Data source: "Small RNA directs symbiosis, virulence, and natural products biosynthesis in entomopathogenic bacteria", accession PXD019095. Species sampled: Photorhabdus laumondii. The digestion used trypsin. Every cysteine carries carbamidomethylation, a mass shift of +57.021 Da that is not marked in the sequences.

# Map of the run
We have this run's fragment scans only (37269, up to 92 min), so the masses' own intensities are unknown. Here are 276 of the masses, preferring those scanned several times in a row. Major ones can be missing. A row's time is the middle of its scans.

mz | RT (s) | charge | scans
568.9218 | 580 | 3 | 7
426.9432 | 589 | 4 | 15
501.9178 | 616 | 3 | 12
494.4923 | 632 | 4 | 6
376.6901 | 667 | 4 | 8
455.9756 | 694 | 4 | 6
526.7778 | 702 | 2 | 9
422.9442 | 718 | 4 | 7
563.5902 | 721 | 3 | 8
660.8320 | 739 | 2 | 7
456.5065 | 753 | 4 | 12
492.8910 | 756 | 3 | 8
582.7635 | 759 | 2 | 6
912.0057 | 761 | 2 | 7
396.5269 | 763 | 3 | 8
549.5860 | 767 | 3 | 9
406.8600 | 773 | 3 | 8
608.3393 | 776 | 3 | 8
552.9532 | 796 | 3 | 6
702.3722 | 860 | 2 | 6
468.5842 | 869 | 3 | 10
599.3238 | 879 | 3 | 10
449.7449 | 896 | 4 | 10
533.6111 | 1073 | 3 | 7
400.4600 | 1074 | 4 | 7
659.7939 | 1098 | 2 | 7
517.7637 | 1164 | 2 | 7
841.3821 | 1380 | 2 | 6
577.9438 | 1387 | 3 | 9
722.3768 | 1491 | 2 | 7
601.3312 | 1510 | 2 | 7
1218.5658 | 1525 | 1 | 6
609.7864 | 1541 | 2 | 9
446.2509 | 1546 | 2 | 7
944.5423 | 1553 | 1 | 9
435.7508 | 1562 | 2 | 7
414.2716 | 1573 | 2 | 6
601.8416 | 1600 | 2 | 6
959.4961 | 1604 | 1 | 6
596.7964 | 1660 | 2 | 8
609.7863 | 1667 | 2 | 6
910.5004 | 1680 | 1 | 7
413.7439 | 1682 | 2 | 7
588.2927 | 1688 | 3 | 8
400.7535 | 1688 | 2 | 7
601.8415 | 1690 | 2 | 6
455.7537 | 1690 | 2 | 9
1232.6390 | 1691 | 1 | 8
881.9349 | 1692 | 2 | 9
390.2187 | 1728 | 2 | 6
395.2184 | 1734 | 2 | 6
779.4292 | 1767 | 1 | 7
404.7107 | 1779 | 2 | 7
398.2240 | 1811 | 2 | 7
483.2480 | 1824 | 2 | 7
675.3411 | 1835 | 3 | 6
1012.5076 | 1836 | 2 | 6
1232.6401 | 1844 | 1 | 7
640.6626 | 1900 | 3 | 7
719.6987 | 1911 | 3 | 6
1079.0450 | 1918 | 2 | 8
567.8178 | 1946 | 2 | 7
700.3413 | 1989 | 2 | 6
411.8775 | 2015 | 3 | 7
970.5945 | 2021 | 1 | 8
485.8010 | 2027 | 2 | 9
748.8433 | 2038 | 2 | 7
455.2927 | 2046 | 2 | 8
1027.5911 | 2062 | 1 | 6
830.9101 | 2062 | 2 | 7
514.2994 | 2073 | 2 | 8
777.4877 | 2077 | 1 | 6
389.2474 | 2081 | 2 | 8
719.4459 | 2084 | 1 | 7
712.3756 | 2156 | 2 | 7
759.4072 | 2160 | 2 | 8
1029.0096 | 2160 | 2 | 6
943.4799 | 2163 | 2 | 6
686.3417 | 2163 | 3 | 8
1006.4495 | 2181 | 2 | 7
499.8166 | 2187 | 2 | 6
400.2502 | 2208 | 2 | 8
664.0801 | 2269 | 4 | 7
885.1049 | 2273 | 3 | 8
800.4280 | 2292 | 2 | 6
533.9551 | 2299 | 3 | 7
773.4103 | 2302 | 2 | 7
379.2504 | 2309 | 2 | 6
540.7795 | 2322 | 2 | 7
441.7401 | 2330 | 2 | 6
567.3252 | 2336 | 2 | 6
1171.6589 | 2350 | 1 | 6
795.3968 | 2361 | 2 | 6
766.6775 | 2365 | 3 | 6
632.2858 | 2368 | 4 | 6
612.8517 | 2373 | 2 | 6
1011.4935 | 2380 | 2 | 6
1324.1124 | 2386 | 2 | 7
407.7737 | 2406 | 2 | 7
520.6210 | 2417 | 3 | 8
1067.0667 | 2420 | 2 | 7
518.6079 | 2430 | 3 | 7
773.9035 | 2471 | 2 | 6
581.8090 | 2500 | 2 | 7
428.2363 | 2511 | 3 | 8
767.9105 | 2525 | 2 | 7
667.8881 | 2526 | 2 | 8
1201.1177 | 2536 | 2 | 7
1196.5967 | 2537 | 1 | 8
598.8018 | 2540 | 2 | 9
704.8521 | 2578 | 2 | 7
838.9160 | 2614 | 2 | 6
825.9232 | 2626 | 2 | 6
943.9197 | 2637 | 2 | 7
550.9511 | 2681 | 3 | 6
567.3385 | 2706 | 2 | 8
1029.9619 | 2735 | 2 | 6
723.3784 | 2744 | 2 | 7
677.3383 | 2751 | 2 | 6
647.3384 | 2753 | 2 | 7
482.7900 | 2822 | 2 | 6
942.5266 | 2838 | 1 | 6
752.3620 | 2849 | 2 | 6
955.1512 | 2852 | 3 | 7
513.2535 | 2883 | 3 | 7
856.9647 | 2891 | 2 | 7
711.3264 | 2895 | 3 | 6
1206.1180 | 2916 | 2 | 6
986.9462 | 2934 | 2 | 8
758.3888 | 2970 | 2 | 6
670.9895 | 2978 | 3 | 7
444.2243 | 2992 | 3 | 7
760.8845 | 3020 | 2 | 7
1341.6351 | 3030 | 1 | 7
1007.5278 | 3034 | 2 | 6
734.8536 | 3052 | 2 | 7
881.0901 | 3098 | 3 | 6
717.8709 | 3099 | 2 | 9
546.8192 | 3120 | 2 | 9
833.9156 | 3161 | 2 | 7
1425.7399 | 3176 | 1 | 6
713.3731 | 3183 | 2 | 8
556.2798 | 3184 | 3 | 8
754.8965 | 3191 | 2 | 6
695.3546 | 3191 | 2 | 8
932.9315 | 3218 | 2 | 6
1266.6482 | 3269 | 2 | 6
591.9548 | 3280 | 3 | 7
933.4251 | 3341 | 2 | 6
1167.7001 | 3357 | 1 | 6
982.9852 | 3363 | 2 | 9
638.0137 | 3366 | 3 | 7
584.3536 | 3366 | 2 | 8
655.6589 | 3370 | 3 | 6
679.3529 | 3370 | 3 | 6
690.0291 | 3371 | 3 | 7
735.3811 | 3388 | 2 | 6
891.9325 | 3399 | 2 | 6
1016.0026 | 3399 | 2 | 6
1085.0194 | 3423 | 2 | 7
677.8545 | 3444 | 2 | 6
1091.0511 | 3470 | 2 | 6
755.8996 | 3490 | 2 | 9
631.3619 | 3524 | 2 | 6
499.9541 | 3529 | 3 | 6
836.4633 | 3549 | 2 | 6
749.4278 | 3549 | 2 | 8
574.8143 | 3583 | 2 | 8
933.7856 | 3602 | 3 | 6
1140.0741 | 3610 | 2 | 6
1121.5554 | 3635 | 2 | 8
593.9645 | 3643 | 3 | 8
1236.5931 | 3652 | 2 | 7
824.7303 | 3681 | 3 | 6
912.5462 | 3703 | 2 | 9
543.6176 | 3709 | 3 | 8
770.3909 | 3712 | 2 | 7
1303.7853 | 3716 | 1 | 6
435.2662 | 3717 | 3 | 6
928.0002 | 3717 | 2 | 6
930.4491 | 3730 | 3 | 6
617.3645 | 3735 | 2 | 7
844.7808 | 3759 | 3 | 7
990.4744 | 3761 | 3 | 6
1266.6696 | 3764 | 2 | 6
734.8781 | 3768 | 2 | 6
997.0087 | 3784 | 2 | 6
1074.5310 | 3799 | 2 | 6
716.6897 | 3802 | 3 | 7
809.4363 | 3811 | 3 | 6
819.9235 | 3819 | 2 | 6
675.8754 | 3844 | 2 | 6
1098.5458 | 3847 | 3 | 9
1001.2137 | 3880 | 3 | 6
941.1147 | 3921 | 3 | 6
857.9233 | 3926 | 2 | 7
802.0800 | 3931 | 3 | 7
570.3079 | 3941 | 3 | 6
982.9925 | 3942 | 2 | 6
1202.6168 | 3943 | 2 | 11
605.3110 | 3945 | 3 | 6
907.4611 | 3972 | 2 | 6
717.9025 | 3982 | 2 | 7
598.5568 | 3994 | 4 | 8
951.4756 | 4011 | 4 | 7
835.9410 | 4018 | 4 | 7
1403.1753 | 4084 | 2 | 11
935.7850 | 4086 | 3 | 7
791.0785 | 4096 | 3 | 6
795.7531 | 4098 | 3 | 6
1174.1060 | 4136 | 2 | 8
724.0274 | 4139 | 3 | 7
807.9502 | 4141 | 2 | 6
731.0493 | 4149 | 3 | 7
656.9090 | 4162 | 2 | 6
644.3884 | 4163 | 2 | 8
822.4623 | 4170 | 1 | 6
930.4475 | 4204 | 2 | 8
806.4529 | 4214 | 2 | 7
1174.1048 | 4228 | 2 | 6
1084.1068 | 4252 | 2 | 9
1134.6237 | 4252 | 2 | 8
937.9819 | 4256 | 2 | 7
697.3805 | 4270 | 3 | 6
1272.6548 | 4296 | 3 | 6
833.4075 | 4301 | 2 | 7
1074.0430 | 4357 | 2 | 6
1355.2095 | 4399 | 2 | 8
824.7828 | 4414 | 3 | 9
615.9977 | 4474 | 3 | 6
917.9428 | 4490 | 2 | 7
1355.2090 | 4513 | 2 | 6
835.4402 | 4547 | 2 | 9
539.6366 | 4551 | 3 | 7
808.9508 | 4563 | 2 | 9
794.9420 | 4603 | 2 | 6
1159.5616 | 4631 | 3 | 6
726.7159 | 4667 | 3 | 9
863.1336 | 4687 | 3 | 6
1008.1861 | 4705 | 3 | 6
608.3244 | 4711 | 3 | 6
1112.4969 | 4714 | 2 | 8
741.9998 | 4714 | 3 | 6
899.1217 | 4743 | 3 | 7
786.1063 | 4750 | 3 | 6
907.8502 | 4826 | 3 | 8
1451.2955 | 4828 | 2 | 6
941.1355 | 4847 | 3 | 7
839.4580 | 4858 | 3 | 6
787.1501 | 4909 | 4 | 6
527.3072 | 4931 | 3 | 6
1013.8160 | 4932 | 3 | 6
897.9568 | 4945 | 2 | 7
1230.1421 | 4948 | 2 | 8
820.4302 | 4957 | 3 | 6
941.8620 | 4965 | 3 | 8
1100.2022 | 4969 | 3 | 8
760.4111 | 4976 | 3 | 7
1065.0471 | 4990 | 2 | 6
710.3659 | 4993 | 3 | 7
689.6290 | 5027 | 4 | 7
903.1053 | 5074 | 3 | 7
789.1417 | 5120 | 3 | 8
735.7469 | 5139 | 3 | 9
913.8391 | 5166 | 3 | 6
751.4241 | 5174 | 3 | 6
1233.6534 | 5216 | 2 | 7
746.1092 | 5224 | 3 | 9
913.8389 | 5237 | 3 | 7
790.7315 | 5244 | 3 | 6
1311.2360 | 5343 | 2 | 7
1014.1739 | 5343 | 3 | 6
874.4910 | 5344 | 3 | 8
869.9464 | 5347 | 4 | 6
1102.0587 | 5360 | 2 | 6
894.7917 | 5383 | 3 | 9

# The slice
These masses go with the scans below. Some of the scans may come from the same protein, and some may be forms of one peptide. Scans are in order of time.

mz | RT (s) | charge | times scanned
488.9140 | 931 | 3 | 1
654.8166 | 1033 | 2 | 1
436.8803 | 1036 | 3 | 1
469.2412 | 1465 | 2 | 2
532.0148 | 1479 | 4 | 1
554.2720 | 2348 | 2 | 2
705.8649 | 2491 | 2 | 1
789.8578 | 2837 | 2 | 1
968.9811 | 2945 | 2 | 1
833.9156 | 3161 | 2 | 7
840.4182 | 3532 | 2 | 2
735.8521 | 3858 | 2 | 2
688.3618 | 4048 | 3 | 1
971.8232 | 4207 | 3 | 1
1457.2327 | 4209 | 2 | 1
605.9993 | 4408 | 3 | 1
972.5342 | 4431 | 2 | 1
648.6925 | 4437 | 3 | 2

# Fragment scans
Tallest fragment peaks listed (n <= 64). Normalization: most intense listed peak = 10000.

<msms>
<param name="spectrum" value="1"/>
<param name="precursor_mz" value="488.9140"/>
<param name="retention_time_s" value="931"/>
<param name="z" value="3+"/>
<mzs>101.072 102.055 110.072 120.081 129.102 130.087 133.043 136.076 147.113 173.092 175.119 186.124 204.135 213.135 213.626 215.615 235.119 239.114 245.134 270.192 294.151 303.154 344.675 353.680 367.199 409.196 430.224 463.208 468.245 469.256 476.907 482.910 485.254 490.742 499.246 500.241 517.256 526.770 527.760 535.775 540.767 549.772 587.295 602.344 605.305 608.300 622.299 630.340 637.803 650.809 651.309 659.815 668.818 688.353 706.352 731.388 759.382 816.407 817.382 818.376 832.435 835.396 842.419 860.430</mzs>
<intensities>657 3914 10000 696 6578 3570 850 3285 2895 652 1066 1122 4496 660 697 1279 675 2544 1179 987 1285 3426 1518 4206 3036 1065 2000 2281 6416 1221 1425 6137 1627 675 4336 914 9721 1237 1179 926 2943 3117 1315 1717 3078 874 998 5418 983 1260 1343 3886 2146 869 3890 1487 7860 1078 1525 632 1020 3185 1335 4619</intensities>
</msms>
Ion assignments:
110.072 immonium H
517.256 b4
759.382 b6
129.102 y1-H2O
468.245 y4
482.910 prec-H2O 3+
630.340 b5
860.430 b7
204.135 y2
499.246 b8 2+
353.680 y6 2+
102.055 immonium E
706.352 y6
659.815 b11 2+
130.087 y1-NH3
303.154 y5 2+
136.076 immonium Y
835.396 y7
549.772 b9 2+
605.305 y5
367.199 y3
540.767 b9-H2O 2+
147.113 y1
239.114 internal TH
430.224 b3
602.344 a5
817.382 y7-H2O
344.675 y6-H2O 2+
731.388 a6
651.309 b11-H2O 2+ iso1
842.419 b7-H2O
587.295 y5-H2O
294.151 y5-H2O 2+
215.615 b3 2+
650.809 b11-H2O 2+
469.256 y4 iso1
186.124 y2-H2O
409.196 y7-H2O 2+
832.435 a7
622.299 b10-H2O 2+
270.192 b2
133.043 immonium C(cam)
818.376 y7-NH3
Matches:
- RICSLETHTYGK [firm, 99%]
Source protein: PAS domain-containing protein (GPY51_04675, A0A6L9JGI8)

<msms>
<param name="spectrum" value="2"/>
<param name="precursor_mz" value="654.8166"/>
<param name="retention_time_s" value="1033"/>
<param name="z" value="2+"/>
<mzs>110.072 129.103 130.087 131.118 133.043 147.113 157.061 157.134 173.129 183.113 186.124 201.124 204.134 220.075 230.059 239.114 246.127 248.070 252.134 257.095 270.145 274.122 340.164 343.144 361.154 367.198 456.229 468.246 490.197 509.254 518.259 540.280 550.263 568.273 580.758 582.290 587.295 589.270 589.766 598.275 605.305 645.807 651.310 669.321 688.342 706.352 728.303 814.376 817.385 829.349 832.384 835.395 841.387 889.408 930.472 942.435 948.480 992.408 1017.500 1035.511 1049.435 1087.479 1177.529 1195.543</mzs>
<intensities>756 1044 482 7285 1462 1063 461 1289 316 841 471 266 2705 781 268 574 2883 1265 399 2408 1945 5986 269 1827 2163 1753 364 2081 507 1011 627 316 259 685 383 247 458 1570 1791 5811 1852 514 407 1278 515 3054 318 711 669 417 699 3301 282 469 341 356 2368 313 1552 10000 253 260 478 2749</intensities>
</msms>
Relative to scan 1, the neutral mass is about 156.10 Da lighter. Recurring here: scan 1's y1, y2, y3, y4, y5, y6 and y7. Moved by the same mass: that scan's b3 to 274.122 (b2 here), b4 to 361.154 (b3 here).
Ion assignments:
1035.511 y9
274.122 b2
598.275 y10 2+
835.395 y7
706.352 y6
246.127 a2
1195.543 y10
204.134 y2
948.480 y8
361.154 b3
468.246 y4
605.305 y5
343.144 b3-H2O
589.766 y10-NH3 2+
367.198 y3
589.270 y10-H2O 2+
1017.500 y9-H2O
133.043 immonium C(cam)
248.070 internal CS
147.113 y1
129.103 y1-H2O
509.254 y9-H2O 2+
183.113 internal SL-H2O
220.075 internal CS-CO
110.072 immonium H
817.385 y7-H2O
518.259 y9 2+
239.114 internal TH
688.342 y6-H2O
645.807 prec-H2O 2+
490.197 internal CSLE
130.087 y1-NH3
1177.529 y10-H2O
186.124 y2-H2O
587.295 y5-H2O
456.229 b4-H2O
942.435 b8
930.472 y8-H2O
173.129 internal SL-CO
841.387 b7
340.164 internal THT
230.059 internal CS-H2O
201.124 internal SL
1087.479 b9-H2O
Matches:
- ICSLETHTYGK [firm, 99%]
Source protein: PAS domain-containing protein (GPY51_04675, A0A6L9JGI8)

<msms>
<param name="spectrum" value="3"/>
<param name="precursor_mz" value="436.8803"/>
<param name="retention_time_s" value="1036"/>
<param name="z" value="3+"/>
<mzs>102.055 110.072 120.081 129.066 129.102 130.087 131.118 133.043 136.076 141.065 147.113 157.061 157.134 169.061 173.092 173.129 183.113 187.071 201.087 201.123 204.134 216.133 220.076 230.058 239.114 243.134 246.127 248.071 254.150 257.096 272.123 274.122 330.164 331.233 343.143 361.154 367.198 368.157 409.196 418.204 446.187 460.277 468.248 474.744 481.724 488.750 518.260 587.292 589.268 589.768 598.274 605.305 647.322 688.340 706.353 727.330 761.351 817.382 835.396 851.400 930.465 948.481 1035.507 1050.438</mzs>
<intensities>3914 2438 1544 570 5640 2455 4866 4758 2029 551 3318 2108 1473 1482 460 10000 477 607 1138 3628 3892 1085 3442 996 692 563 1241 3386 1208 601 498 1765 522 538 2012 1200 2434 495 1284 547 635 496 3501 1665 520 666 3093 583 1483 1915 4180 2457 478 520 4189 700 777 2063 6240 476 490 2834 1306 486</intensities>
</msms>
Same neutral mass as scan 2, at another charge and at about the same time. Recurring here: scan 2's y4, y5, y6, y7, y8, y9, y9 2+ and y10 2+.
Ion assignments:
173.129 internal SL-CO
835.396 y7
129.102 y1-H2O
133.043 immonium C(cam)
706.353 y6
598.274 y10 2+
102.055 immonium E
204.134 y2
201.123 internal SL
468.248 y4
220.076 internal CS-CO
248.071 internal CS
147.113 y1
518.260 y9 2+
948.481 y8
605.305 y5
130.087 y1-NH3
110.072 immonium H
367.198 y3
817.382 y7-H2O
136.076 immonium Y
343.143 b3-H2O
589.768 y10-H2O 2+ iso1
274.122 b2
474.744 y8 2+
589.268 y10-H2O 2+
1035.507 y9
409.196 y7-H2O 2+
246.127 a2
361.154 b3
230.058 internal CS-H2O
239.114 internal TH
587.292 y5-H2O
243.134 internal LE
418.204 y7 2+
330.164 internal SLE
688.340 y6-H2O
368.157 internal ETH
930.465 y8-H2O
183.113 internal SL-H2O
Matches:
- ICSLETHTYGK [firm, 99%]
Source protein: PAS domain-containing protein (GPY51_04675, A0A6L9JGI8)

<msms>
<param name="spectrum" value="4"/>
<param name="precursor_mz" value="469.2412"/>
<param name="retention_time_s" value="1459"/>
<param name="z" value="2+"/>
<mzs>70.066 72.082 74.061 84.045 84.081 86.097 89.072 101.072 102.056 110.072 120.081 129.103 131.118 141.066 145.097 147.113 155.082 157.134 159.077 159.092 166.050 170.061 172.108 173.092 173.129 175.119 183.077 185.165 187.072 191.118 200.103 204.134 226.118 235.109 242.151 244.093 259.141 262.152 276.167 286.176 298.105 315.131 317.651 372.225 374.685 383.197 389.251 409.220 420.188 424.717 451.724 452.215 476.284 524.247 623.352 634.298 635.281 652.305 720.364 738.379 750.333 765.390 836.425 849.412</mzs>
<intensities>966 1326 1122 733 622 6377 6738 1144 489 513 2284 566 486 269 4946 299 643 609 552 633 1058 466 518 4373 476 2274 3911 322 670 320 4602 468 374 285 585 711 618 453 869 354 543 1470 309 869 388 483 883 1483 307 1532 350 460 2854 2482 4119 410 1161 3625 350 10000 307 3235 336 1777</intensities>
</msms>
Ion assignments:
738.379 y6
86.097 immonium L/I
200.103 b2
623.352 y5
183.077 b2-NH3
476.284 y4
120.081 immonium F
175.119 y1
849.412 y7-NH3
424.717 y7-H2O 2+
315.131 b3
101.072 immonium Q
74.061 immonium T
389.251 y3
276.167 y2
372.225 y3-NH3
84.045 immonium Q-NH3
244.093 internal QD
259.141 y2-NH3
298.105 b3-NH3
172.108 a2
720.364 y6-H2O
235.109 internal FS
Matches:
- AQDFSLTR [good, 85%]
- TALQDFSR [speculative, 15%]
The fragments do not clearly separate these candidates.
Source protein: PAS domain-containing protein (GPY51_04675, A0A6L9JGI8)

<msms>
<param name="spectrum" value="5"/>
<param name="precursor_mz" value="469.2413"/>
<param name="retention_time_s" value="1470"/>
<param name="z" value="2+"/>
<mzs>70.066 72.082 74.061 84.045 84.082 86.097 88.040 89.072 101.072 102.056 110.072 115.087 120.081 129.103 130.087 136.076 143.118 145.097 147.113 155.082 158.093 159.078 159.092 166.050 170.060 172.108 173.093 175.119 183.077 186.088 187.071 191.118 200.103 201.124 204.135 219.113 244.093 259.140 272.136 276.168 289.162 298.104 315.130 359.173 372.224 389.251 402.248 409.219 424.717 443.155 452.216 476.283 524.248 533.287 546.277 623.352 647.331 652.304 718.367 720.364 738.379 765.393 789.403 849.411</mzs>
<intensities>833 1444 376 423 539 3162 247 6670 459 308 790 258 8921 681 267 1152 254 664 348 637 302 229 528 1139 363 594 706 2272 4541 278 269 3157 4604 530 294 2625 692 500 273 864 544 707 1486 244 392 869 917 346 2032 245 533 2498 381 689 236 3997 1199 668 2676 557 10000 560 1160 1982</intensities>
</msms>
Same precursor as scan 4 and at about the same time. Recurring here: scan 4's b2, b3, y1, y2, y3, y4, y5 and y6.
Ion assignments:
738.379 y6
120.081 immonium F
200.103 b2
183.077 b2-NH3
623.352 y5
86.097 immonium L/I
476.283 y4
175.119 y1
424.717 y7-H2O 2+
849.411 y7-NH3
315.130 b3
389.251 y3
276.168 y2
298.104 b3-NH3
244.093 internal QD
172.108 a2
720.364 y6-H2O
201.124 internal SL
259.140 y2-NH3
101.072 immonium Q
84.045 immonium Q-NH3
372.224 y3-NH3
74.061 immonium T
158.093 y1-NH3
88.040 immonium D
Matches:
- AQDFSLTR [firm, 99%]
Source protein: PAS domain-containing protein (GPY51_04675, A0A6L9JGI8)

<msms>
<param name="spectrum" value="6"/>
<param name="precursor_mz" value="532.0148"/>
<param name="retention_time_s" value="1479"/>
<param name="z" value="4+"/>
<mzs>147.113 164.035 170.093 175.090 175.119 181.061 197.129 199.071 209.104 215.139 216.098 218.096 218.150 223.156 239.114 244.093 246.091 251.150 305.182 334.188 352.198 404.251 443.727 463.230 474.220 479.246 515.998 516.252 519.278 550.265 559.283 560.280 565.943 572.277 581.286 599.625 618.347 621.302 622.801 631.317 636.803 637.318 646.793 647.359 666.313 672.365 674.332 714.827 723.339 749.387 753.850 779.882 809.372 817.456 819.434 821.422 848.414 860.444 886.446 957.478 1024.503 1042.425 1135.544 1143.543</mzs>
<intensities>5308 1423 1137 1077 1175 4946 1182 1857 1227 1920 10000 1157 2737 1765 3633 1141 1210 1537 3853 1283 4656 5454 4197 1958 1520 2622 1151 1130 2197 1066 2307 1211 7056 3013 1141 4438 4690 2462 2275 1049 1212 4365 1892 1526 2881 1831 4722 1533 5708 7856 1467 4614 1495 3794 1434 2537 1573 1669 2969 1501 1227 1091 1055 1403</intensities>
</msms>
Ion assignments:
216.098 b2
749.387 y7
565.943 y16 3+
723.339 y14 2+
404.251 y4
147.113 y1
618.347 y6
352.198 internal LTH
779.882 y15 2+
599.625 y17 3+
637.318 y18 3+
443.727 y8 2+
305.182 y3
239.114 internal TH
572.277 y11 2+
886.446 y8
666.313 y13 2+
218.150 y2
479.246 y9 2+
622.801 y12 2+
519.278 y5
215.139 internal LT
199.071 b2-NH3
223.156 internal HI-CO
848.414 y16 2+
251.150 internal HI
714.827 y14-NH3 2+
957.478 y9
1143.543 y11
334.188 internal LTH-H2O
209.104 internal AH
197.129 internal LT-H2O
550.265 b5-NH3
Matches:
- SQLTHINSTGEAHMVDVSAK [firm, 99%]
Source protein: Cyclic pyranopterin monophosphate synthase (moaC, Q7N6P5)

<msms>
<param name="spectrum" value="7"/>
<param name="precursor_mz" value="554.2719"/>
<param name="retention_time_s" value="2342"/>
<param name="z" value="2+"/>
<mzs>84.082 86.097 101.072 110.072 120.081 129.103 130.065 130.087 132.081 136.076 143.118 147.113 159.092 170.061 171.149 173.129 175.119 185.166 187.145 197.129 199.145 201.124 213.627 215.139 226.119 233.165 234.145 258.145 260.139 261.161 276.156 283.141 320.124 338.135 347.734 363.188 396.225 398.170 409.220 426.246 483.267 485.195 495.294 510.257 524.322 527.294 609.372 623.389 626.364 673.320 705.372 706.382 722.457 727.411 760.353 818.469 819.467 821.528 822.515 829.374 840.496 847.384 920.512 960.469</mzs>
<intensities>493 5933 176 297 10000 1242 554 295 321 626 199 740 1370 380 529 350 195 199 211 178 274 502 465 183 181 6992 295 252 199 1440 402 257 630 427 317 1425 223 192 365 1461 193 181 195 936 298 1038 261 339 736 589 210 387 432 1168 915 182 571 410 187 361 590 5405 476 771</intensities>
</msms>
Ion assignments:
120.081 immonium F
233.165 a2
86.097 immonium L/I
847.384 y7
261.161 b2
363.188 y3
129.103 y1-H2O
510.257 y4
760.353 y6
960.469 y8
147.113 y1
320.124 internal SSY-H2O
136.076 immonium Y
673.320 y5
201.124 internal LS
84.082 immonium K-NH3
338.135 internal SSY
276.156 y2
829.374 y7-H2O
173.129 internal LS-CO
130.087 y1-NH3
258.145 y2-H2O
398.170 internal SYF
Matches:
- FLSSYFSEK [firm, 99%]
Source protein: PAS domain-containing protein (GPY51_04675, A0A6L9JGI8)
Likely also present: VVKPQGIVLTVTPGPR/3 at m/z 554.34, with y1 175.119, b2 199.145, y4 426.246, y5 527.294, b6 609.372, y6 626.364, b7 722.457, y7 727.411, b8 821.528, y8 840.496

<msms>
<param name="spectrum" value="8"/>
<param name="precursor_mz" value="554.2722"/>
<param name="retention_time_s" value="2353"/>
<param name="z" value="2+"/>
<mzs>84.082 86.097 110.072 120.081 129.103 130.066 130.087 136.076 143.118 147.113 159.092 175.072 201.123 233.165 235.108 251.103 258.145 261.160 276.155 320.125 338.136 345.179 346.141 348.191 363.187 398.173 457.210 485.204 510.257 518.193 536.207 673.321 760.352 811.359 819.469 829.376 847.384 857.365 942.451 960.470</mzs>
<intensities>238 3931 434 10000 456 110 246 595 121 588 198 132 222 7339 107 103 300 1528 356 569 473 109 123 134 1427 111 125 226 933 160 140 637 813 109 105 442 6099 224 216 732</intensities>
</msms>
Same precursor as scan 7 and at about the same time. Recurring here: scan 7's y1, y2, y3, y4, y5, y6, y7 and y8.
Ion assignments:
120.081 immonium F
233.165 a2
847.384 y7
86.097 immonium L/I
261.160 b2
363.187 y3
510.257 y4
760.352 y6
960.470 y8
673.321 y5
136.076 immonium Y
147.113 y1
320.125 internal SSY-H2O
338.136 internal SSY
129.103 y1-H2O
829.376 y7-H2O
276.155 y2
258.145 y2-H2O
130.087 y1-NH3
84.082 immonium K-NH3
485.204 internal SSYF
201.123 internal LS
942.451 y8-H2O
348.191 b3
175.072 internal SS
398.173 internal SYF
345.179 y3-H2O
235.108 internal FS
251.103 internal SY
Matches:
- FLSSYFSEK [firm, 99%]
Source protein: PAS domain-containing protein (GPY51_04675, A0A6L9JGI8)

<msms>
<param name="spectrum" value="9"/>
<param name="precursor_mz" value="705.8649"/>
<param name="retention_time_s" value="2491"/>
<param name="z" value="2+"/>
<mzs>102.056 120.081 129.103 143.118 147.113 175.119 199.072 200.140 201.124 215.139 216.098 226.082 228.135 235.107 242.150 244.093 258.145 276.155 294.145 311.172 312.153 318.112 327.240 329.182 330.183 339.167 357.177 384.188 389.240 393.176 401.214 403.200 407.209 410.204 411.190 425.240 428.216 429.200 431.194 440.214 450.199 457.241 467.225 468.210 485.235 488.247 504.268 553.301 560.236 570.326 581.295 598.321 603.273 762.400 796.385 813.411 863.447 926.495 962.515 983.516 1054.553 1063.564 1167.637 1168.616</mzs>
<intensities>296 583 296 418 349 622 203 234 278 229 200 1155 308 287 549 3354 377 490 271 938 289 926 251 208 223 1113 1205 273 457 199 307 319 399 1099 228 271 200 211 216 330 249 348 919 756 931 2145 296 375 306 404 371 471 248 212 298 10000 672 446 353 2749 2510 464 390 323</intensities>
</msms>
Ion assignments:
813.411 y7
244.093 b2
983.516 y9
1054.553 y10
488.247 y4
357.177 b3
226.082 b2-H2O
339.167 b3-H2O
410.204 b4-H2O
485.235 b5
467.225 b5-H2O
468.210 b5-NH3
175.119 y1
242.150 internal IAG
598.321 b6
926.495 y8
570.326 a6
407.209 y7 2+
1167.637 y11
581.295 b6-NH3
457.241 a5
228.135 internal NI
401.214 y3
796.385 y7-NH3
102.056 a1
384.188 y3-NH3
603.273 y5
200.140 internal NI-CO
411.190 b4-NH3
329.182 a3
216.098 a2
428.216 b4
Matches:
- ENIAGIPLDSPER [firm, 99%]
Source protein: Mannose-6-phosphate isomerase (manA, A0A6L9JIS2)

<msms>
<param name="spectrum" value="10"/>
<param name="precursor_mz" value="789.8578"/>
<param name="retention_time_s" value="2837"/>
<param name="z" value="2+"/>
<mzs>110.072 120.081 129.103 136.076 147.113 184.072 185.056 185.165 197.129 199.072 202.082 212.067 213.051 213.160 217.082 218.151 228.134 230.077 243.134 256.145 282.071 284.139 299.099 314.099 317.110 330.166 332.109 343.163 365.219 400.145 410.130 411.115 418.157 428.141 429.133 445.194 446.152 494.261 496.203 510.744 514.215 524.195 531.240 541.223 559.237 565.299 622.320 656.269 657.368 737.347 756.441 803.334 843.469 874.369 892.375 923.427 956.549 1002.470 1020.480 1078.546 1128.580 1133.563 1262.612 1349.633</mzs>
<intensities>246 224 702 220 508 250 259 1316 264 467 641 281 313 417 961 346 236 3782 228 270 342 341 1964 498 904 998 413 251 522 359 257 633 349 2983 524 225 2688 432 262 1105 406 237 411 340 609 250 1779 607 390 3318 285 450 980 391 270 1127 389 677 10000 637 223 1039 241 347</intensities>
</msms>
Ion assignments:
1020.480 y9
230.077 b2
737.347 y7
428.141 b4-H2O
446.152 b4
299.099 b3-H2O
622.320 y6
923.427 y8
510.744 y9 2+
1133.563 y10
330.166 internal SEL
217.082 internal SE
317.110 b3
129.103 y1-H2O
1002.470 y9-H2O
202.082 a2
559.237 b5
656.269 internal PWN(+0.98)GAE
365.219 y3
147.113 y1
314.099 internal DSE-H2O
199.072 internal SE-H2O
494.261 y4
332.109 internal DSE
531.240 a5
418.157 a4
1349.633 y12
218.151 y2
284.139 internal PW
541.223 b5-H2O
213.051 b2-NH3
212.067 b2-H2O
256.145 internal PW-CO
565.299 y5
1262.612 y11
243.134 internal EL
445.194 internal DSEL
120.081 immonium F
Matches:
- NDSELPWN(+0.98)GAEFAK [firm, 99%]
Source protein: PAS domain-containing protein (GPY51_04675, A0A6L9JGI8)

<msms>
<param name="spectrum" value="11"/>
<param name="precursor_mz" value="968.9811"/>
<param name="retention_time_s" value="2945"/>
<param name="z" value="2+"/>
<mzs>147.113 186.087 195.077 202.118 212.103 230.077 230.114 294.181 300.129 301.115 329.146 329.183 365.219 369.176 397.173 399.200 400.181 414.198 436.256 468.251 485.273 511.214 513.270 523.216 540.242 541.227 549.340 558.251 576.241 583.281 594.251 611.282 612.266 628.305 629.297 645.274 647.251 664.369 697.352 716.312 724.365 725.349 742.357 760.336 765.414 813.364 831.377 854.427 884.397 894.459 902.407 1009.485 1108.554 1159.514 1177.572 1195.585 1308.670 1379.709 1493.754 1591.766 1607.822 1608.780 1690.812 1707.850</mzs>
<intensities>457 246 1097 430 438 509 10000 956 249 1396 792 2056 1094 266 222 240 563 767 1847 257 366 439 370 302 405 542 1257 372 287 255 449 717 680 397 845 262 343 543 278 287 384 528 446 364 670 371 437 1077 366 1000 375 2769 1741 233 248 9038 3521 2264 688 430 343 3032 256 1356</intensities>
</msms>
Ion assignments: -
Matches: no reliable match
Several fragments fit a peptide of similar m/z: TQVNNAISVDETDIAAFK/2 at m/z 968.49, with y1 147.113, b2 230.114, y2 294.181, b3 329.183, y3 365.219, y4 436.256, y5 549.340, b6 628.305, y6 664.369, y7 765.414, y8 894.459, y9 1009.485, y10 1108.554, y11 1195.585, y12 1308.670, y13 1379.709, y14 1493.754

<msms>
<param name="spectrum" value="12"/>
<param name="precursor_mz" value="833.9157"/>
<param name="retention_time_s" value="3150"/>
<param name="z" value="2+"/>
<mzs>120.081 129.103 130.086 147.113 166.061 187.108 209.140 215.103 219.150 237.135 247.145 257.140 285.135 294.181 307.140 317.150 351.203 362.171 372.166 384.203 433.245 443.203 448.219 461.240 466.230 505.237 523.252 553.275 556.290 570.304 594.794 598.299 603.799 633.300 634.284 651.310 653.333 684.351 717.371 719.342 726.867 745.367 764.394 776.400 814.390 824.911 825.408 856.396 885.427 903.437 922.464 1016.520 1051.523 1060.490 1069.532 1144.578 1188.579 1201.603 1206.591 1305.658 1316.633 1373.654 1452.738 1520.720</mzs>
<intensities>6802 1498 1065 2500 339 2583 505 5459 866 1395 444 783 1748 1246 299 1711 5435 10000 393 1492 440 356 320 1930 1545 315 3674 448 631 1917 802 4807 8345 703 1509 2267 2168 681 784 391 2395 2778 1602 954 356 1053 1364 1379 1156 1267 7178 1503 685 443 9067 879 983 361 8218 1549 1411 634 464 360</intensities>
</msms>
Ion assignments: -
Matches: no peptide assigned

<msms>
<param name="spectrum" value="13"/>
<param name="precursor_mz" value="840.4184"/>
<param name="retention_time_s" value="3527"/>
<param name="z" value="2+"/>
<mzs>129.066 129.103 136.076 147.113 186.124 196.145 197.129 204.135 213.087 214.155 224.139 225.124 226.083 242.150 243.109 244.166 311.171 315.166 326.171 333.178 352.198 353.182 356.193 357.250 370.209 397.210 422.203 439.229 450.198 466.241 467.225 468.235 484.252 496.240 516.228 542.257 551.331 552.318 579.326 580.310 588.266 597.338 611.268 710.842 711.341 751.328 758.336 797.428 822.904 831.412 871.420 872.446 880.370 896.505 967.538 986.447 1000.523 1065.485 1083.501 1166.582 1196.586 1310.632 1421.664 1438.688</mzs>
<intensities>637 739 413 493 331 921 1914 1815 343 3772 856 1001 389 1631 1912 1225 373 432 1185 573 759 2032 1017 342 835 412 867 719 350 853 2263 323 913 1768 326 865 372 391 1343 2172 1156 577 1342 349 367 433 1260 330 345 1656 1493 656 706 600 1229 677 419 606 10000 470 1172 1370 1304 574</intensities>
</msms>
Ion assignments:
1083.501 y9
214.155 a2
467.225 b4-NH3
580.310 b5-NH3
353.182 b3-NH3
243.109 internal QN
204.135 y2
496.240 y4
831.412 prec-H2O 2+
242.150 b2
871.420 y7
1310.632 y11
579.326 b5-H2O
611.268 y5
1421.664 y12-NH3
758.336 y6
326.171 internal LPD
1196.586 y10
588.266 internal PDLFD
356.193 internal IQN
225.124 b2-NH3
484.252 b4
542.257 y9 2+
224.139 b2-H2O
466.241 b4-H2O
370.209 b3
352.198 b3-H2O
129.103 y1-H2O
986.447 y8
1065.485 y9-H2O
597.338 b5
1438.688 y12
333.178 y3
147.113 y1
1166.582 b10-H2O
751.328 internal PDLFDY
315.166 y3-H2O
136.076 immonium Y
711.341 y12-NH3 2+
710.842 y12-H2O 2+
213.087 internal PD
186.124 y2-H2O
468.235 b4-NH3 iso1
Matches:
- QIQNLPDLFDYEGK [firm, 99%]
Source protein: PAS domain-containing protein (GPY51_04675, A0A6L9JGI8)

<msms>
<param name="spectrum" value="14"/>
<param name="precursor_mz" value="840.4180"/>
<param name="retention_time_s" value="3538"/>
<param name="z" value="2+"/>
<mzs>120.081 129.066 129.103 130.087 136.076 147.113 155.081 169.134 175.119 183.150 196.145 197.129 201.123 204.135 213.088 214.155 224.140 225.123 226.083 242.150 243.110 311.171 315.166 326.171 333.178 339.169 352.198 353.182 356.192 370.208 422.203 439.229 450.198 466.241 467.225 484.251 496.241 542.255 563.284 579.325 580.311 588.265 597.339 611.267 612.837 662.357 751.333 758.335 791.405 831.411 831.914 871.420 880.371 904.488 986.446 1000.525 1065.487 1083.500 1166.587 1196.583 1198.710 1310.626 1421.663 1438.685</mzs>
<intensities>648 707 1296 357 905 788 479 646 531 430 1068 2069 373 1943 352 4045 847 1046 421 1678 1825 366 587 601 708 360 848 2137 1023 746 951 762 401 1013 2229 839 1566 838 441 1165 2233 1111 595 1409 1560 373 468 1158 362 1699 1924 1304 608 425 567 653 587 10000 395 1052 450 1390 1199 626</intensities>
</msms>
The same precursor as scan 13 and at about the same time. Recurring here: scan 13's y6, y7, y8, y9, y9 2+, y10, y11 and y12.
Ion assignments:
1083.500 y9
214.155 a2
580.311 b5-NH3
467.225 b4-NH3
353.182 b3-NH3
204.135 y2
831.914 prec-H2O 2+ iso1
243.110 internal QN
831.411 prec-H2O 2+
242.150 b2
496.241 y4
611.267 y5
1310.626 y11
871.420 y7
129.103 y1-H2O
1421.663 y12-NH3
579.325 b5-H2O
758.335 y6
588.265 internal PDLFD
1196.583 y10
225.123 b2-NH3
356.192 internal IQN
466.241 b4-H2O
136.076 immonium Y
352.198 b3-H2O
224.140 b2-H2O
484.251 b4
542.255 y9 2+
147.113 y1
370.208 b3
333.178 y3
120.081 immonium F
1438.685 y12
326.171 internal LPD
597.339 b5
1065.487 y9-H2O
315.166 y3-H2O
986.446 y8
751.333 internal PDLFDY
904.488 b8-H2O
1166.587 b10-H2O
791.405 b7-H2O
130.087 y1-NH3
213.088 internal PD
Matches:
- QIQNLPDLFDYEGK [firm, 99%]
Source protein: PAS domain-containing protein (GPY51_04675, A0A6L9JGI8)

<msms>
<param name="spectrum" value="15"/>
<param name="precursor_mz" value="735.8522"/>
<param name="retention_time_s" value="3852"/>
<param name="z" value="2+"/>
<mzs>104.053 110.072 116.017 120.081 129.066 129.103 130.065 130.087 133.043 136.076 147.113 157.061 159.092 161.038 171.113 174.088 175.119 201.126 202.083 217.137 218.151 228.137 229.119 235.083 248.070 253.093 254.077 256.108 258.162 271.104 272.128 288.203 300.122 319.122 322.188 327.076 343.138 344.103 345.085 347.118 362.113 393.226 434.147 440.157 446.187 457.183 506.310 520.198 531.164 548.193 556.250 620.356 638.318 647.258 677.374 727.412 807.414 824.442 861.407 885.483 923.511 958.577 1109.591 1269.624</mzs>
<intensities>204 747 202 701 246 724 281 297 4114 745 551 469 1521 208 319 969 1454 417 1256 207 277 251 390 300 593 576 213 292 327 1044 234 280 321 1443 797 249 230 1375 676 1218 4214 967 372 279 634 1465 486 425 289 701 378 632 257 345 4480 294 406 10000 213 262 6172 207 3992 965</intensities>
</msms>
Ion assignments:
824.442 y7
923.511 y8
677.374 y6
362.113 b3
133.043 immonium C(cam)
1109.591 y9
159.092 immonium W
175.119 y1
319.122 internal CW-CO
344.103 b3-H2O
202.083 b2
347.118 internal CW
174.088 a2
393.226 y3
1269.624 y10
322.188 y2
548.193 b4
120.081 immonium F
345.085 b3-NH3
446.187 internal CWV
620.356 y5
248.070 internal SC
506.310 y4
520.198 a4
807.414 y7-NH3
434.147 internal SCW
647.258 b5
531.164 b4-NH3
228.137 internal NL
Matches:
- NSCWVFGNLAFR [firm, 99%]
Source protein: PAS domain-containing protein (GPY51_04675, A0A6L9JGI8)

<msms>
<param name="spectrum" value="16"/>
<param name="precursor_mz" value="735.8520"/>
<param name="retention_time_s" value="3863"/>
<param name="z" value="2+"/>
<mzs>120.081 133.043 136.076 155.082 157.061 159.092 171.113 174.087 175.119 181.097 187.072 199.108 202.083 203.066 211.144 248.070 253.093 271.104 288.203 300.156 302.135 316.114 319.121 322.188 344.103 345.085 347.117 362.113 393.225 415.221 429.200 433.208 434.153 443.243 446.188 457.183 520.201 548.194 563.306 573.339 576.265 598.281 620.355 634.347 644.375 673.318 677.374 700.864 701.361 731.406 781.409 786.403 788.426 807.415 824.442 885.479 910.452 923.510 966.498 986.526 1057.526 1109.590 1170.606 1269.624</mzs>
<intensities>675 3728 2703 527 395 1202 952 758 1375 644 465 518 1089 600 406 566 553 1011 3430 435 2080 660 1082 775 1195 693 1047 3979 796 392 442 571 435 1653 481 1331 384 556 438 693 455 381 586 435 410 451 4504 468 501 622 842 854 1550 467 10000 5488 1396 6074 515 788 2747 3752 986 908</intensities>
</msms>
Same precursor as scan 15 and at about the same time. The peaks in common include scan 15's y2, y3, y5, y6, y7, y8, y9 and y10.
Ion assignments:
824.442 y7
923.510 y8
677.374 y6
362.113 b3
1109.590 y9
133.043 immonium C(cam)
175.119 y1
159.092 immonium W
344.103 b3-H2O
202.083 b2
319.121 internal CW-CO
347.117 internal CW
1269.624 y10
393.225 y3
322.188 y2
174.087 a2
345.085 b3-NH3
120.081 immonium F
620.355 y5
248.070 internal SC
548.194 b4
446.188 internal CWV
807.415 y7-NH3
434.153 internal SCW
520.201 a4
Matches:
- NSCWVFGNLAFR [firm, 99%]
Source protein: PAS domain-containing protein (GPY51_04675, A0A6L9JGI8)
Likely also present: SDVLFEFASSELK/2 at m/z 736.37, with b2 203.066, b3 302.135, b4 415.221, y5 563.306, y6 634.347, y7 781.409, y8 910.452, y9 1057.526, y10 1170.606

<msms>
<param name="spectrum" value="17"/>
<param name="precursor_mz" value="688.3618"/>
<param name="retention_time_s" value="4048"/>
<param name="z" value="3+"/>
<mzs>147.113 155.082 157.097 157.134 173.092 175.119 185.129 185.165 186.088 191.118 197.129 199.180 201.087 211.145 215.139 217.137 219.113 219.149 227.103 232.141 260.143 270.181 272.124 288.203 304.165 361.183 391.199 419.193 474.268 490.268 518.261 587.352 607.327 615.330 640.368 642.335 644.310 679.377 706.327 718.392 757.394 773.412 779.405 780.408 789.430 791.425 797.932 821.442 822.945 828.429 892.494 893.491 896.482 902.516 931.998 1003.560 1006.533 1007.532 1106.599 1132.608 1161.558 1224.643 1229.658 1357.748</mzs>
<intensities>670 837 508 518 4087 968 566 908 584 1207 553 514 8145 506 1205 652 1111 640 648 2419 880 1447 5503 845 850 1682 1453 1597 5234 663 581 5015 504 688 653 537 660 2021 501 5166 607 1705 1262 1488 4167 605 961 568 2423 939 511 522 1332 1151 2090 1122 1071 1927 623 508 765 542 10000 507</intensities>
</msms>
Ion assignments:
1229.658 y11
201.087 b2
272.124 b3
474.268 y4
718.392 y6
587.352 y5
789.430 y7
173.092 a2
822.945 y15 2+
232.141 y2
931.998 y17 2+
679.377 y12 2+
773.412 y14 2+
361.183 y3
419.193 b4
391.199 a4
896.482 y16 2+
191.118 internal AF-CO
215.139 internal TL
902.516 y8
1003.560 y9
219.113 internal AF
175.119 y1
260.143 internal MK
304.165 internal FVG
1161.558 b11
615.330 y11 2+
490.268 a5
227.103 internal PE
518.261 b5
185.129 internal LA
197.129 internal TL-H2O
157.134 internal LA-CO
1132.608 y10
157.097 internal VG
1357.748 y12
706.327 b7
Matches:
- AEAFVGMKPETLAMIIEGR [firm, 99%]
Source protein: Cyclic pyranopterin monophosphate synthase (moaC, Q7N6P5)

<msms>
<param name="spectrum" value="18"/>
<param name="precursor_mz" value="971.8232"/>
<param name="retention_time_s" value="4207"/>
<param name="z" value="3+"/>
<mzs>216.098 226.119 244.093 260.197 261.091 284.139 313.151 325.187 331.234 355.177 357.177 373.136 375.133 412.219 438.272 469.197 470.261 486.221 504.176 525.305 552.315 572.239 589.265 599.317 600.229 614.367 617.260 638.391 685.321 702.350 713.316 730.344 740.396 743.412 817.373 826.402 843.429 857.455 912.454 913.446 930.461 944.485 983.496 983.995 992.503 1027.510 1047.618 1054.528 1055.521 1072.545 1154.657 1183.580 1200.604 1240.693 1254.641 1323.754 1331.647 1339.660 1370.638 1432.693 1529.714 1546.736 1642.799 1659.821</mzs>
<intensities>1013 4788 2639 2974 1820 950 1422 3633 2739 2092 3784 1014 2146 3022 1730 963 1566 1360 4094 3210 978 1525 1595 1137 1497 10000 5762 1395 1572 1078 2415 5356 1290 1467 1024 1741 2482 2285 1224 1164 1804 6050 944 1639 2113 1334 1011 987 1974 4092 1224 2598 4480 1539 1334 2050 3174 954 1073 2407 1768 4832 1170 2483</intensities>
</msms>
Ion assignments:
614.367 y5
944.485 y8
617.260 b5
730.344 b6
1546.736 y13
226.119 internal PQ
1200.604 y10
504.176 b4
1072.545 y9
357.177 internal NEL
325.187 internal PQV
1331.647 y11
412.219 internal SPQV
260.197 y2
331.234 y3
244.093 internal EN
1183.580 y10-NH3
1659.821 y14
843.429 b7
713.316 b6-NH3
1432.693 y12
857.455 y7
375.133 b3
992.503 y17 2+
355.177 internal PWA
1055.521 y9-NH3
261.091 b2
930.461 b8
1529.714 y13-NH3
826.402 b7-NH3
438.272 internal PQVI
983.995 y17-NH3 2+
589.265 a5
470.261 internal NELI
600.229 b5-NH3
743.412 y6
313.151 internal SPQ
486.221 internal ENEL
1027.510 b9
1254.641 b11
912.454 b8-H2O
1642.799 y14-NH3
913.446 b8-H2O iso1
702.350 a6
373.136 internal ENE
216.098 internal NT
1054.528 y9-H2O
552.315 internal PQVIN
284.139 internal PW
983.496 y17-H2O 2+
Matches:
- MENELIISPQVINTMQQSNEPWAIK [firm, 99%]
Source protein: PAS domain-containing protein (GPY51_04675, A0A6L9JGI8)

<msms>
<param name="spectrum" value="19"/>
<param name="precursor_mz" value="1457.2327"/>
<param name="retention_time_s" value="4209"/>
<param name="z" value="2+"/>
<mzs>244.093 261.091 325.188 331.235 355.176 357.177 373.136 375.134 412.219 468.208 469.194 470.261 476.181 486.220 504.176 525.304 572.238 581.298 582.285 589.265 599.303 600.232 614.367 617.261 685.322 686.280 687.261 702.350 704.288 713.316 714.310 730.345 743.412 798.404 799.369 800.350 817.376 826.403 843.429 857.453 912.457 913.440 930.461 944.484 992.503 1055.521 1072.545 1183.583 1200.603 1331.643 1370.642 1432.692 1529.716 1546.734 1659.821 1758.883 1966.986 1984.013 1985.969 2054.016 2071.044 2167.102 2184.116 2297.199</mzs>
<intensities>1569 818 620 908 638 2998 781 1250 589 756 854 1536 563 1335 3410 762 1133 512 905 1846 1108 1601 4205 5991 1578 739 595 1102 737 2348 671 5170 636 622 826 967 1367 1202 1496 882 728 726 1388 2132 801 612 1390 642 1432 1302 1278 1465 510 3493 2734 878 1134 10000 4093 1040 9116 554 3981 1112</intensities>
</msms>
Same neutral mass as scan 18, in a different charge state and at about the same time. Shared peaks include that scan's y8, y9, y10, y11, y12, y13, y14 and y17 2+.
Ion assignments:
1984.013 y17
2071.044 y18
617.261 b5
730.345 b6
614.367 y5
2184.116 y19
1546.734 y13
504.176 b4
357.177 internal NEL
1659.821 y14
713.316 b6-NH3
944.484 y8
589.265 a5
600.232 b5-NH3
244.093 internal EN
470.261 internal NELI
843.429 b7
1432.692 y12
1200.603 y10
1072.545 y9
930.461 b8
486.220 internal ENEL
1331.643 y11
375.134 b3
826.403 b7-NH3
1966.986 y17-NH3
2297.199 y20
702.350 a6
2054.016 y18-NH3
331.235 y3
857.453 y7
1758.883 y15
261.091 b2
992.503 y17 2+
373.136 internal ENE
912.457 b8-H2O
913.440 b8-NH3
714.310 b6-NH3 iso1
1183.583 y10-NH3
355.176 internal PWA
743.412 y6
325.188 internal PQV
1055.521 y9-NH3
412.219 internal SPQV
476.181 a4
2167.102 y19-NH3
1529.716 y13-NH3
Matches:
- MENELIISPQVINTMQQSNEPWAIK [firm, 99%]
Source protein: PAS domain-containing protein (GPY51_04675, A0A6L9JGI8)

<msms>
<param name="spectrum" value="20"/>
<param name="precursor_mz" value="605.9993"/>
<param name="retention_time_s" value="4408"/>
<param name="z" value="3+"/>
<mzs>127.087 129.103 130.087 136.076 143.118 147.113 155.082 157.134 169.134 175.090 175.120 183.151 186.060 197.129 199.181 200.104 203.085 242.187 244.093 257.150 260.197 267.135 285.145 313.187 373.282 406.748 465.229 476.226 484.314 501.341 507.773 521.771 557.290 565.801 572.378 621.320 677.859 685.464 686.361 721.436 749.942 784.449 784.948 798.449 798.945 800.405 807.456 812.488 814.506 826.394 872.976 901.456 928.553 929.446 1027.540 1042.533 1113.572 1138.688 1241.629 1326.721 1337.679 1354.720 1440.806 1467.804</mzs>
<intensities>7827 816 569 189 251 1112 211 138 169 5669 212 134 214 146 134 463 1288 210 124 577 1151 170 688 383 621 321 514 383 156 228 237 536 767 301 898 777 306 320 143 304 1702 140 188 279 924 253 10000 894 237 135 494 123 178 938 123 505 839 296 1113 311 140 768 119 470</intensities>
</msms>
Ion assignments:
807.456 y14 2+
175.090 a2
749.942 y13 2+
203.085 b2
260.197 y2
147.113 y1
798.945 y14-NH3 2+
572.378 y5
129.103 y1-H2O
373.282 y3
130.087 y1-NH3
872.976 y15 2+
200.104 internal AQ
313.187 internal IAQ
476.226 internal N(+0.98)GFR
685.464 y6
721.436 y12 2+
1138.688 y10
798.449 y14-H2O 2+
814.506 y7
501.341 y4
242.187 y2-H2O
928.553 y8
484.314 y4-NH3
244.093 internal NE
Matches:
- AMN(+0.98)GFRPLNEIAQLLK [firm, 99%]
Source protein: Mannose-6-phosphate isomerase (manA, A0A6L9JIS2)

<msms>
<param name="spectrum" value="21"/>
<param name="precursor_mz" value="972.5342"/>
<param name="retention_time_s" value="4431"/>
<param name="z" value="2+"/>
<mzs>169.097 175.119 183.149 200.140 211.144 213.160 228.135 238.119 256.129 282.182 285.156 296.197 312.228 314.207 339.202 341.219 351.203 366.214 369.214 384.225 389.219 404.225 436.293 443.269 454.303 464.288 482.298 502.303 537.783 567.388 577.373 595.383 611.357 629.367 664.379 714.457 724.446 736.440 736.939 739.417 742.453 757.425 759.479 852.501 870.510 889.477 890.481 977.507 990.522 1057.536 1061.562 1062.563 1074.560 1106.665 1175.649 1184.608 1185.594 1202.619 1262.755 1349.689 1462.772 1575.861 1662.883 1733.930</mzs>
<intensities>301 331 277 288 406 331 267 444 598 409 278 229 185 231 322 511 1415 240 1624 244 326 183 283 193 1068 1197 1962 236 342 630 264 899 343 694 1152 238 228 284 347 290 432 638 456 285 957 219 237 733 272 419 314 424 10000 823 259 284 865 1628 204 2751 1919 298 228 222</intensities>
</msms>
Ion assignments:
1074.560 y9
1349.689 y11
482.298 b5
1462.772 y12
1202.619 y10
369.214 b4
351.203 b4-H2O
464.288 b5-H2O
664.379 y5
454.303 a5
870.510 b8
595.383 b6
1185.594 y10-NH3
977.507 y8
629.367 internal PASILF
567.388 a6
256.129 internal PAS
341.219 a4
238.119 internal PAS-H2O
742.453 b7
1057.536 y9-NH3
282.182 b3
211.144 b2
537.783 y9 2+
175.119 y1
389.219 internal LFQ
169.097 internal PA
1575.861 y13
852.501 b8-H2O
1184.608 y10-H2O
183.149 a2
577.373 b6-H2O
714.457 a7
502.303 internal ILFQ
314.207 internal SIL
296.197 internal SIL-H2O
1662.883 y14
724.446 b7-H2O
1733.930 y15
404.225 y3
Matches:
- LPASILFQPPTDLFTQR [firm, 99%]
Source protein: PAS domain-containing protein (GPY51_04675, A0A6L9JGI8)

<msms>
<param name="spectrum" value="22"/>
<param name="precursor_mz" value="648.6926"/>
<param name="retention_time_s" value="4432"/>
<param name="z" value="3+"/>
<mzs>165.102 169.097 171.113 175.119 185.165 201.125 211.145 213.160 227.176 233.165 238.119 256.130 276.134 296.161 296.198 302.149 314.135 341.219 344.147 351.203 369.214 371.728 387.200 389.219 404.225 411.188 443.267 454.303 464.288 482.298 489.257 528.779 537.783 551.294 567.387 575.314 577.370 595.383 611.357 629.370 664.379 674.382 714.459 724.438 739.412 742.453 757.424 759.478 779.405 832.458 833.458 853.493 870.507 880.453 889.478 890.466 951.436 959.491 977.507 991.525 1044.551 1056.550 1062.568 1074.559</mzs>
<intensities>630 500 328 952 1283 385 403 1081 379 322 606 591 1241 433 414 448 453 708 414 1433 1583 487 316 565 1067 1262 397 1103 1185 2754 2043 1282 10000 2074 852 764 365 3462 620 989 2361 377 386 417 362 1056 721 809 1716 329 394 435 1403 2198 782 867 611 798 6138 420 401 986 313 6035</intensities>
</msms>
The same neutral mass as scan 21, at another charge and at about the same time. The peaks in common include scan 21's b7, b8, y1, y3, y5, y8, y9 and y9 2+.
Ion assignments:
537.783 y9 2+
977.507 y8
1074.559 y9
595.383 b6
482.298 b5
664.379 y5
880.453 y7
551.294 y4
489.257 y8 2+
779.405 y6
369.214 b4
351.203 b4-H2O
870.507 b8
528.779 y9-H2O 2+
411.188 internal PPTD
276.134 internal FQ
464.288 b5-H2O
454.303 a5
404.225 y3
742.453 b7
629.370 internal PASILF
1056.550 y9-H2O
175.119 y1
567.387 a6
959.491 y8-H2O
341.219 a4
238.119 internal PAS-H2O
256.130 internal PAS
389.219 internal LFQ
169.097 internal PA
314.135 internal PTD
296.161 internal PPT
724.438 b7-H2O
211.145 b2
714.459 a7
201.125 internal SI
227.176 internal IL
577.370 b6-H2O
387.200 y3-NH3
Matches:
- LPASILFQPPTDLFTQR [firm, 99%]
Source protein: PAS domain-containing protein (GPY51_04675, A0A6L9JGI8)

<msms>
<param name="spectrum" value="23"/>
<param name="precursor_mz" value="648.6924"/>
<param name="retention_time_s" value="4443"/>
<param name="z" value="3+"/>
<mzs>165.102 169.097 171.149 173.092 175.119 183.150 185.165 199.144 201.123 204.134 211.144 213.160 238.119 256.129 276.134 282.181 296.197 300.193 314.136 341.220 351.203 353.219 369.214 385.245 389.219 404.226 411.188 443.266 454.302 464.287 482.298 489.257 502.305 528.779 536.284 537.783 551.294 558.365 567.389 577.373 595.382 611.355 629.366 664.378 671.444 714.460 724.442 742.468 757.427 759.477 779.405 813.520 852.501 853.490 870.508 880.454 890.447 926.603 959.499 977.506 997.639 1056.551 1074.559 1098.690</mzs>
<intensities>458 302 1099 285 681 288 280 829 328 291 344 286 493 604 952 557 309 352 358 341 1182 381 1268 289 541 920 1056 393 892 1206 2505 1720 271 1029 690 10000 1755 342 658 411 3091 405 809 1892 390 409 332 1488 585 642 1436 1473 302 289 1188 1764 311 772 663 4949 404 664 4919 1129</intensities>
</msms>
The same precursor as scan 22 and at about the same time. Recurring here: that scan's y4, y5, y6, y7, y8, y8 2+, y9 and y9 2+.
Ion assignments:
537.783 y9 2+
977.506 y8
1074.559 y9
595.382 b6
482.298 b5
664.378 y5
880.454 y7
551.294 y4
489.257 y8 2+
779.405 y6
369.214 b4
464.287 b5-H2O
870.508 b8
351.203 b4-H2O
411.188 internal PPTD
528.779 y9-H2O 2+
276.134 internal FQ
404.226 y3
454.302 a5
629.366 internal PASILF
175.119 y1
1056.551 y9-H2O
959.499 y8-H2O
567.389 a6
256.129 internal PAS
282.181 b3
389.219 internal LFQ
238.119 internal PAS-H2O
577.373 b6-H2O
314.136 internal PTD
211.144 b2
341.220 a4
724.442 b7-H2O
201.123 internal SI
169.097 internal PA
852.501 b8-H2O
853.490 b8-NH3
385.245 internal ASIL
183.150 a2
502.305 internal ILFQ
Matches:
- LPASILFQPPTDLFTQR [firm, 99%]
Source protein: PAS domain-containing protein (GPY51_04675, A0A6L9JGI8)

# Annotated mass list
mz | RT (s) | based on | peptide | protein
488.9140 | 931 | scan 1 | RICSLETHTYGK | PAS domain-containing protein (A0A6L9JGI8)
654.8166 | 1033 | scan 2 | ICSLETHTYGK | PAS domain-containing protein (A0A6L9JGI8)
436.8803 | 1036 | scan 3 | ICSLETHTYGK | PAS domain-containing protein (A0A6L9JGI8)
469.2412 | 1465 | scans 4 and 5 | AQDFSLTR | PAS domain-containing protein (A0A6L9JGI8)
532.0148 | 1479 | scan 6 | SQLTHINSTGEAHMVDVSAK | moaC
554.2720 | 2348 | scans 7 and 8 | FLSSYFSEK | PAS domain-containing protein (A0A6L9JGI8)
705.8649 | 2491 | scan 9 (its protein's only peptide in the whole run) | ENIAGIPLDSPER | manA (rests on one peptide)
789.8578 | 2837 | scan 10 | NDSELPWN(+0.98)GAEFAK | PAS domain-containing protein (A0A6L9JGI8)
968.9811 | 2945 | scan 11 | unknown | -
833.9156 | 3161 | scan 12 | unknown | -
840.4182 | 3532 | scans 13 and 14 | QIQNLPDLFDYEGK | PAS domain-containing protein (A0A6L9JGI8)
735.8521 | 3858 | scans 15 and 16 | NSCWVFGNLAFR | PAS domain-containing protein (A0A6L9JGI8)
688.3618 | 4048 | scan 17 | AEAFVGMKPETLAMIIEGR | moaC
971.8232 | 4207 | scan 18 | MENELIISPQVINTMQQSNEPWAIK | PAS domain-containing protein (A0A6L9JGI8)
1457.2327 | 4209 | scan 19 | MENELIISPQVINTMQQSNEPWAIK | PAS domain-containing protein (A0A6L9JGI8)
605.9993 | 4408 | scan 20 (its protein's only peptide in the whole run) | AMN(+0.98)GFRPLNEIAQLLK | manA (rests on one peptide)
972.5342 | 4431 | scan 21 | LPASILFQPPTDLFTQR | PAS domain-containing protein (A0A6L9JGI8)
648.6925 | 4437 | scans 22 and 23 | LPASILFQPPTDLFTQR | PAS domain-containing protein (A0A6L9JGI8)

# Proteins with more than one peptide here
- Scans 1, 2, 3, 4, 5, 7, 8, 10, 13, 14, 15, 16, 18, 19, 21, 22 and 23: 9 peptides of PAS domain-containing protein (GPY51_04675, A0A6L9JGI8). These scans cover residues 1-25, 28-67, 82-93, 96-104, 124-131 and 137-153 of its 226 residues.
- Scans 6 and 17: 2 peptides of Cyclic pyranopterin monophosphate synthase (moaC, Q7N6P5). These scans cover residues 2-21 and 30-48 of its 159 residues.
- Scans 9 and 20: 2 peptides of Mannose-6-phosphate isomerase (manA, A0A6L9JIS2). These scans cover residues 113-125 and 145-160 of its 390 residues.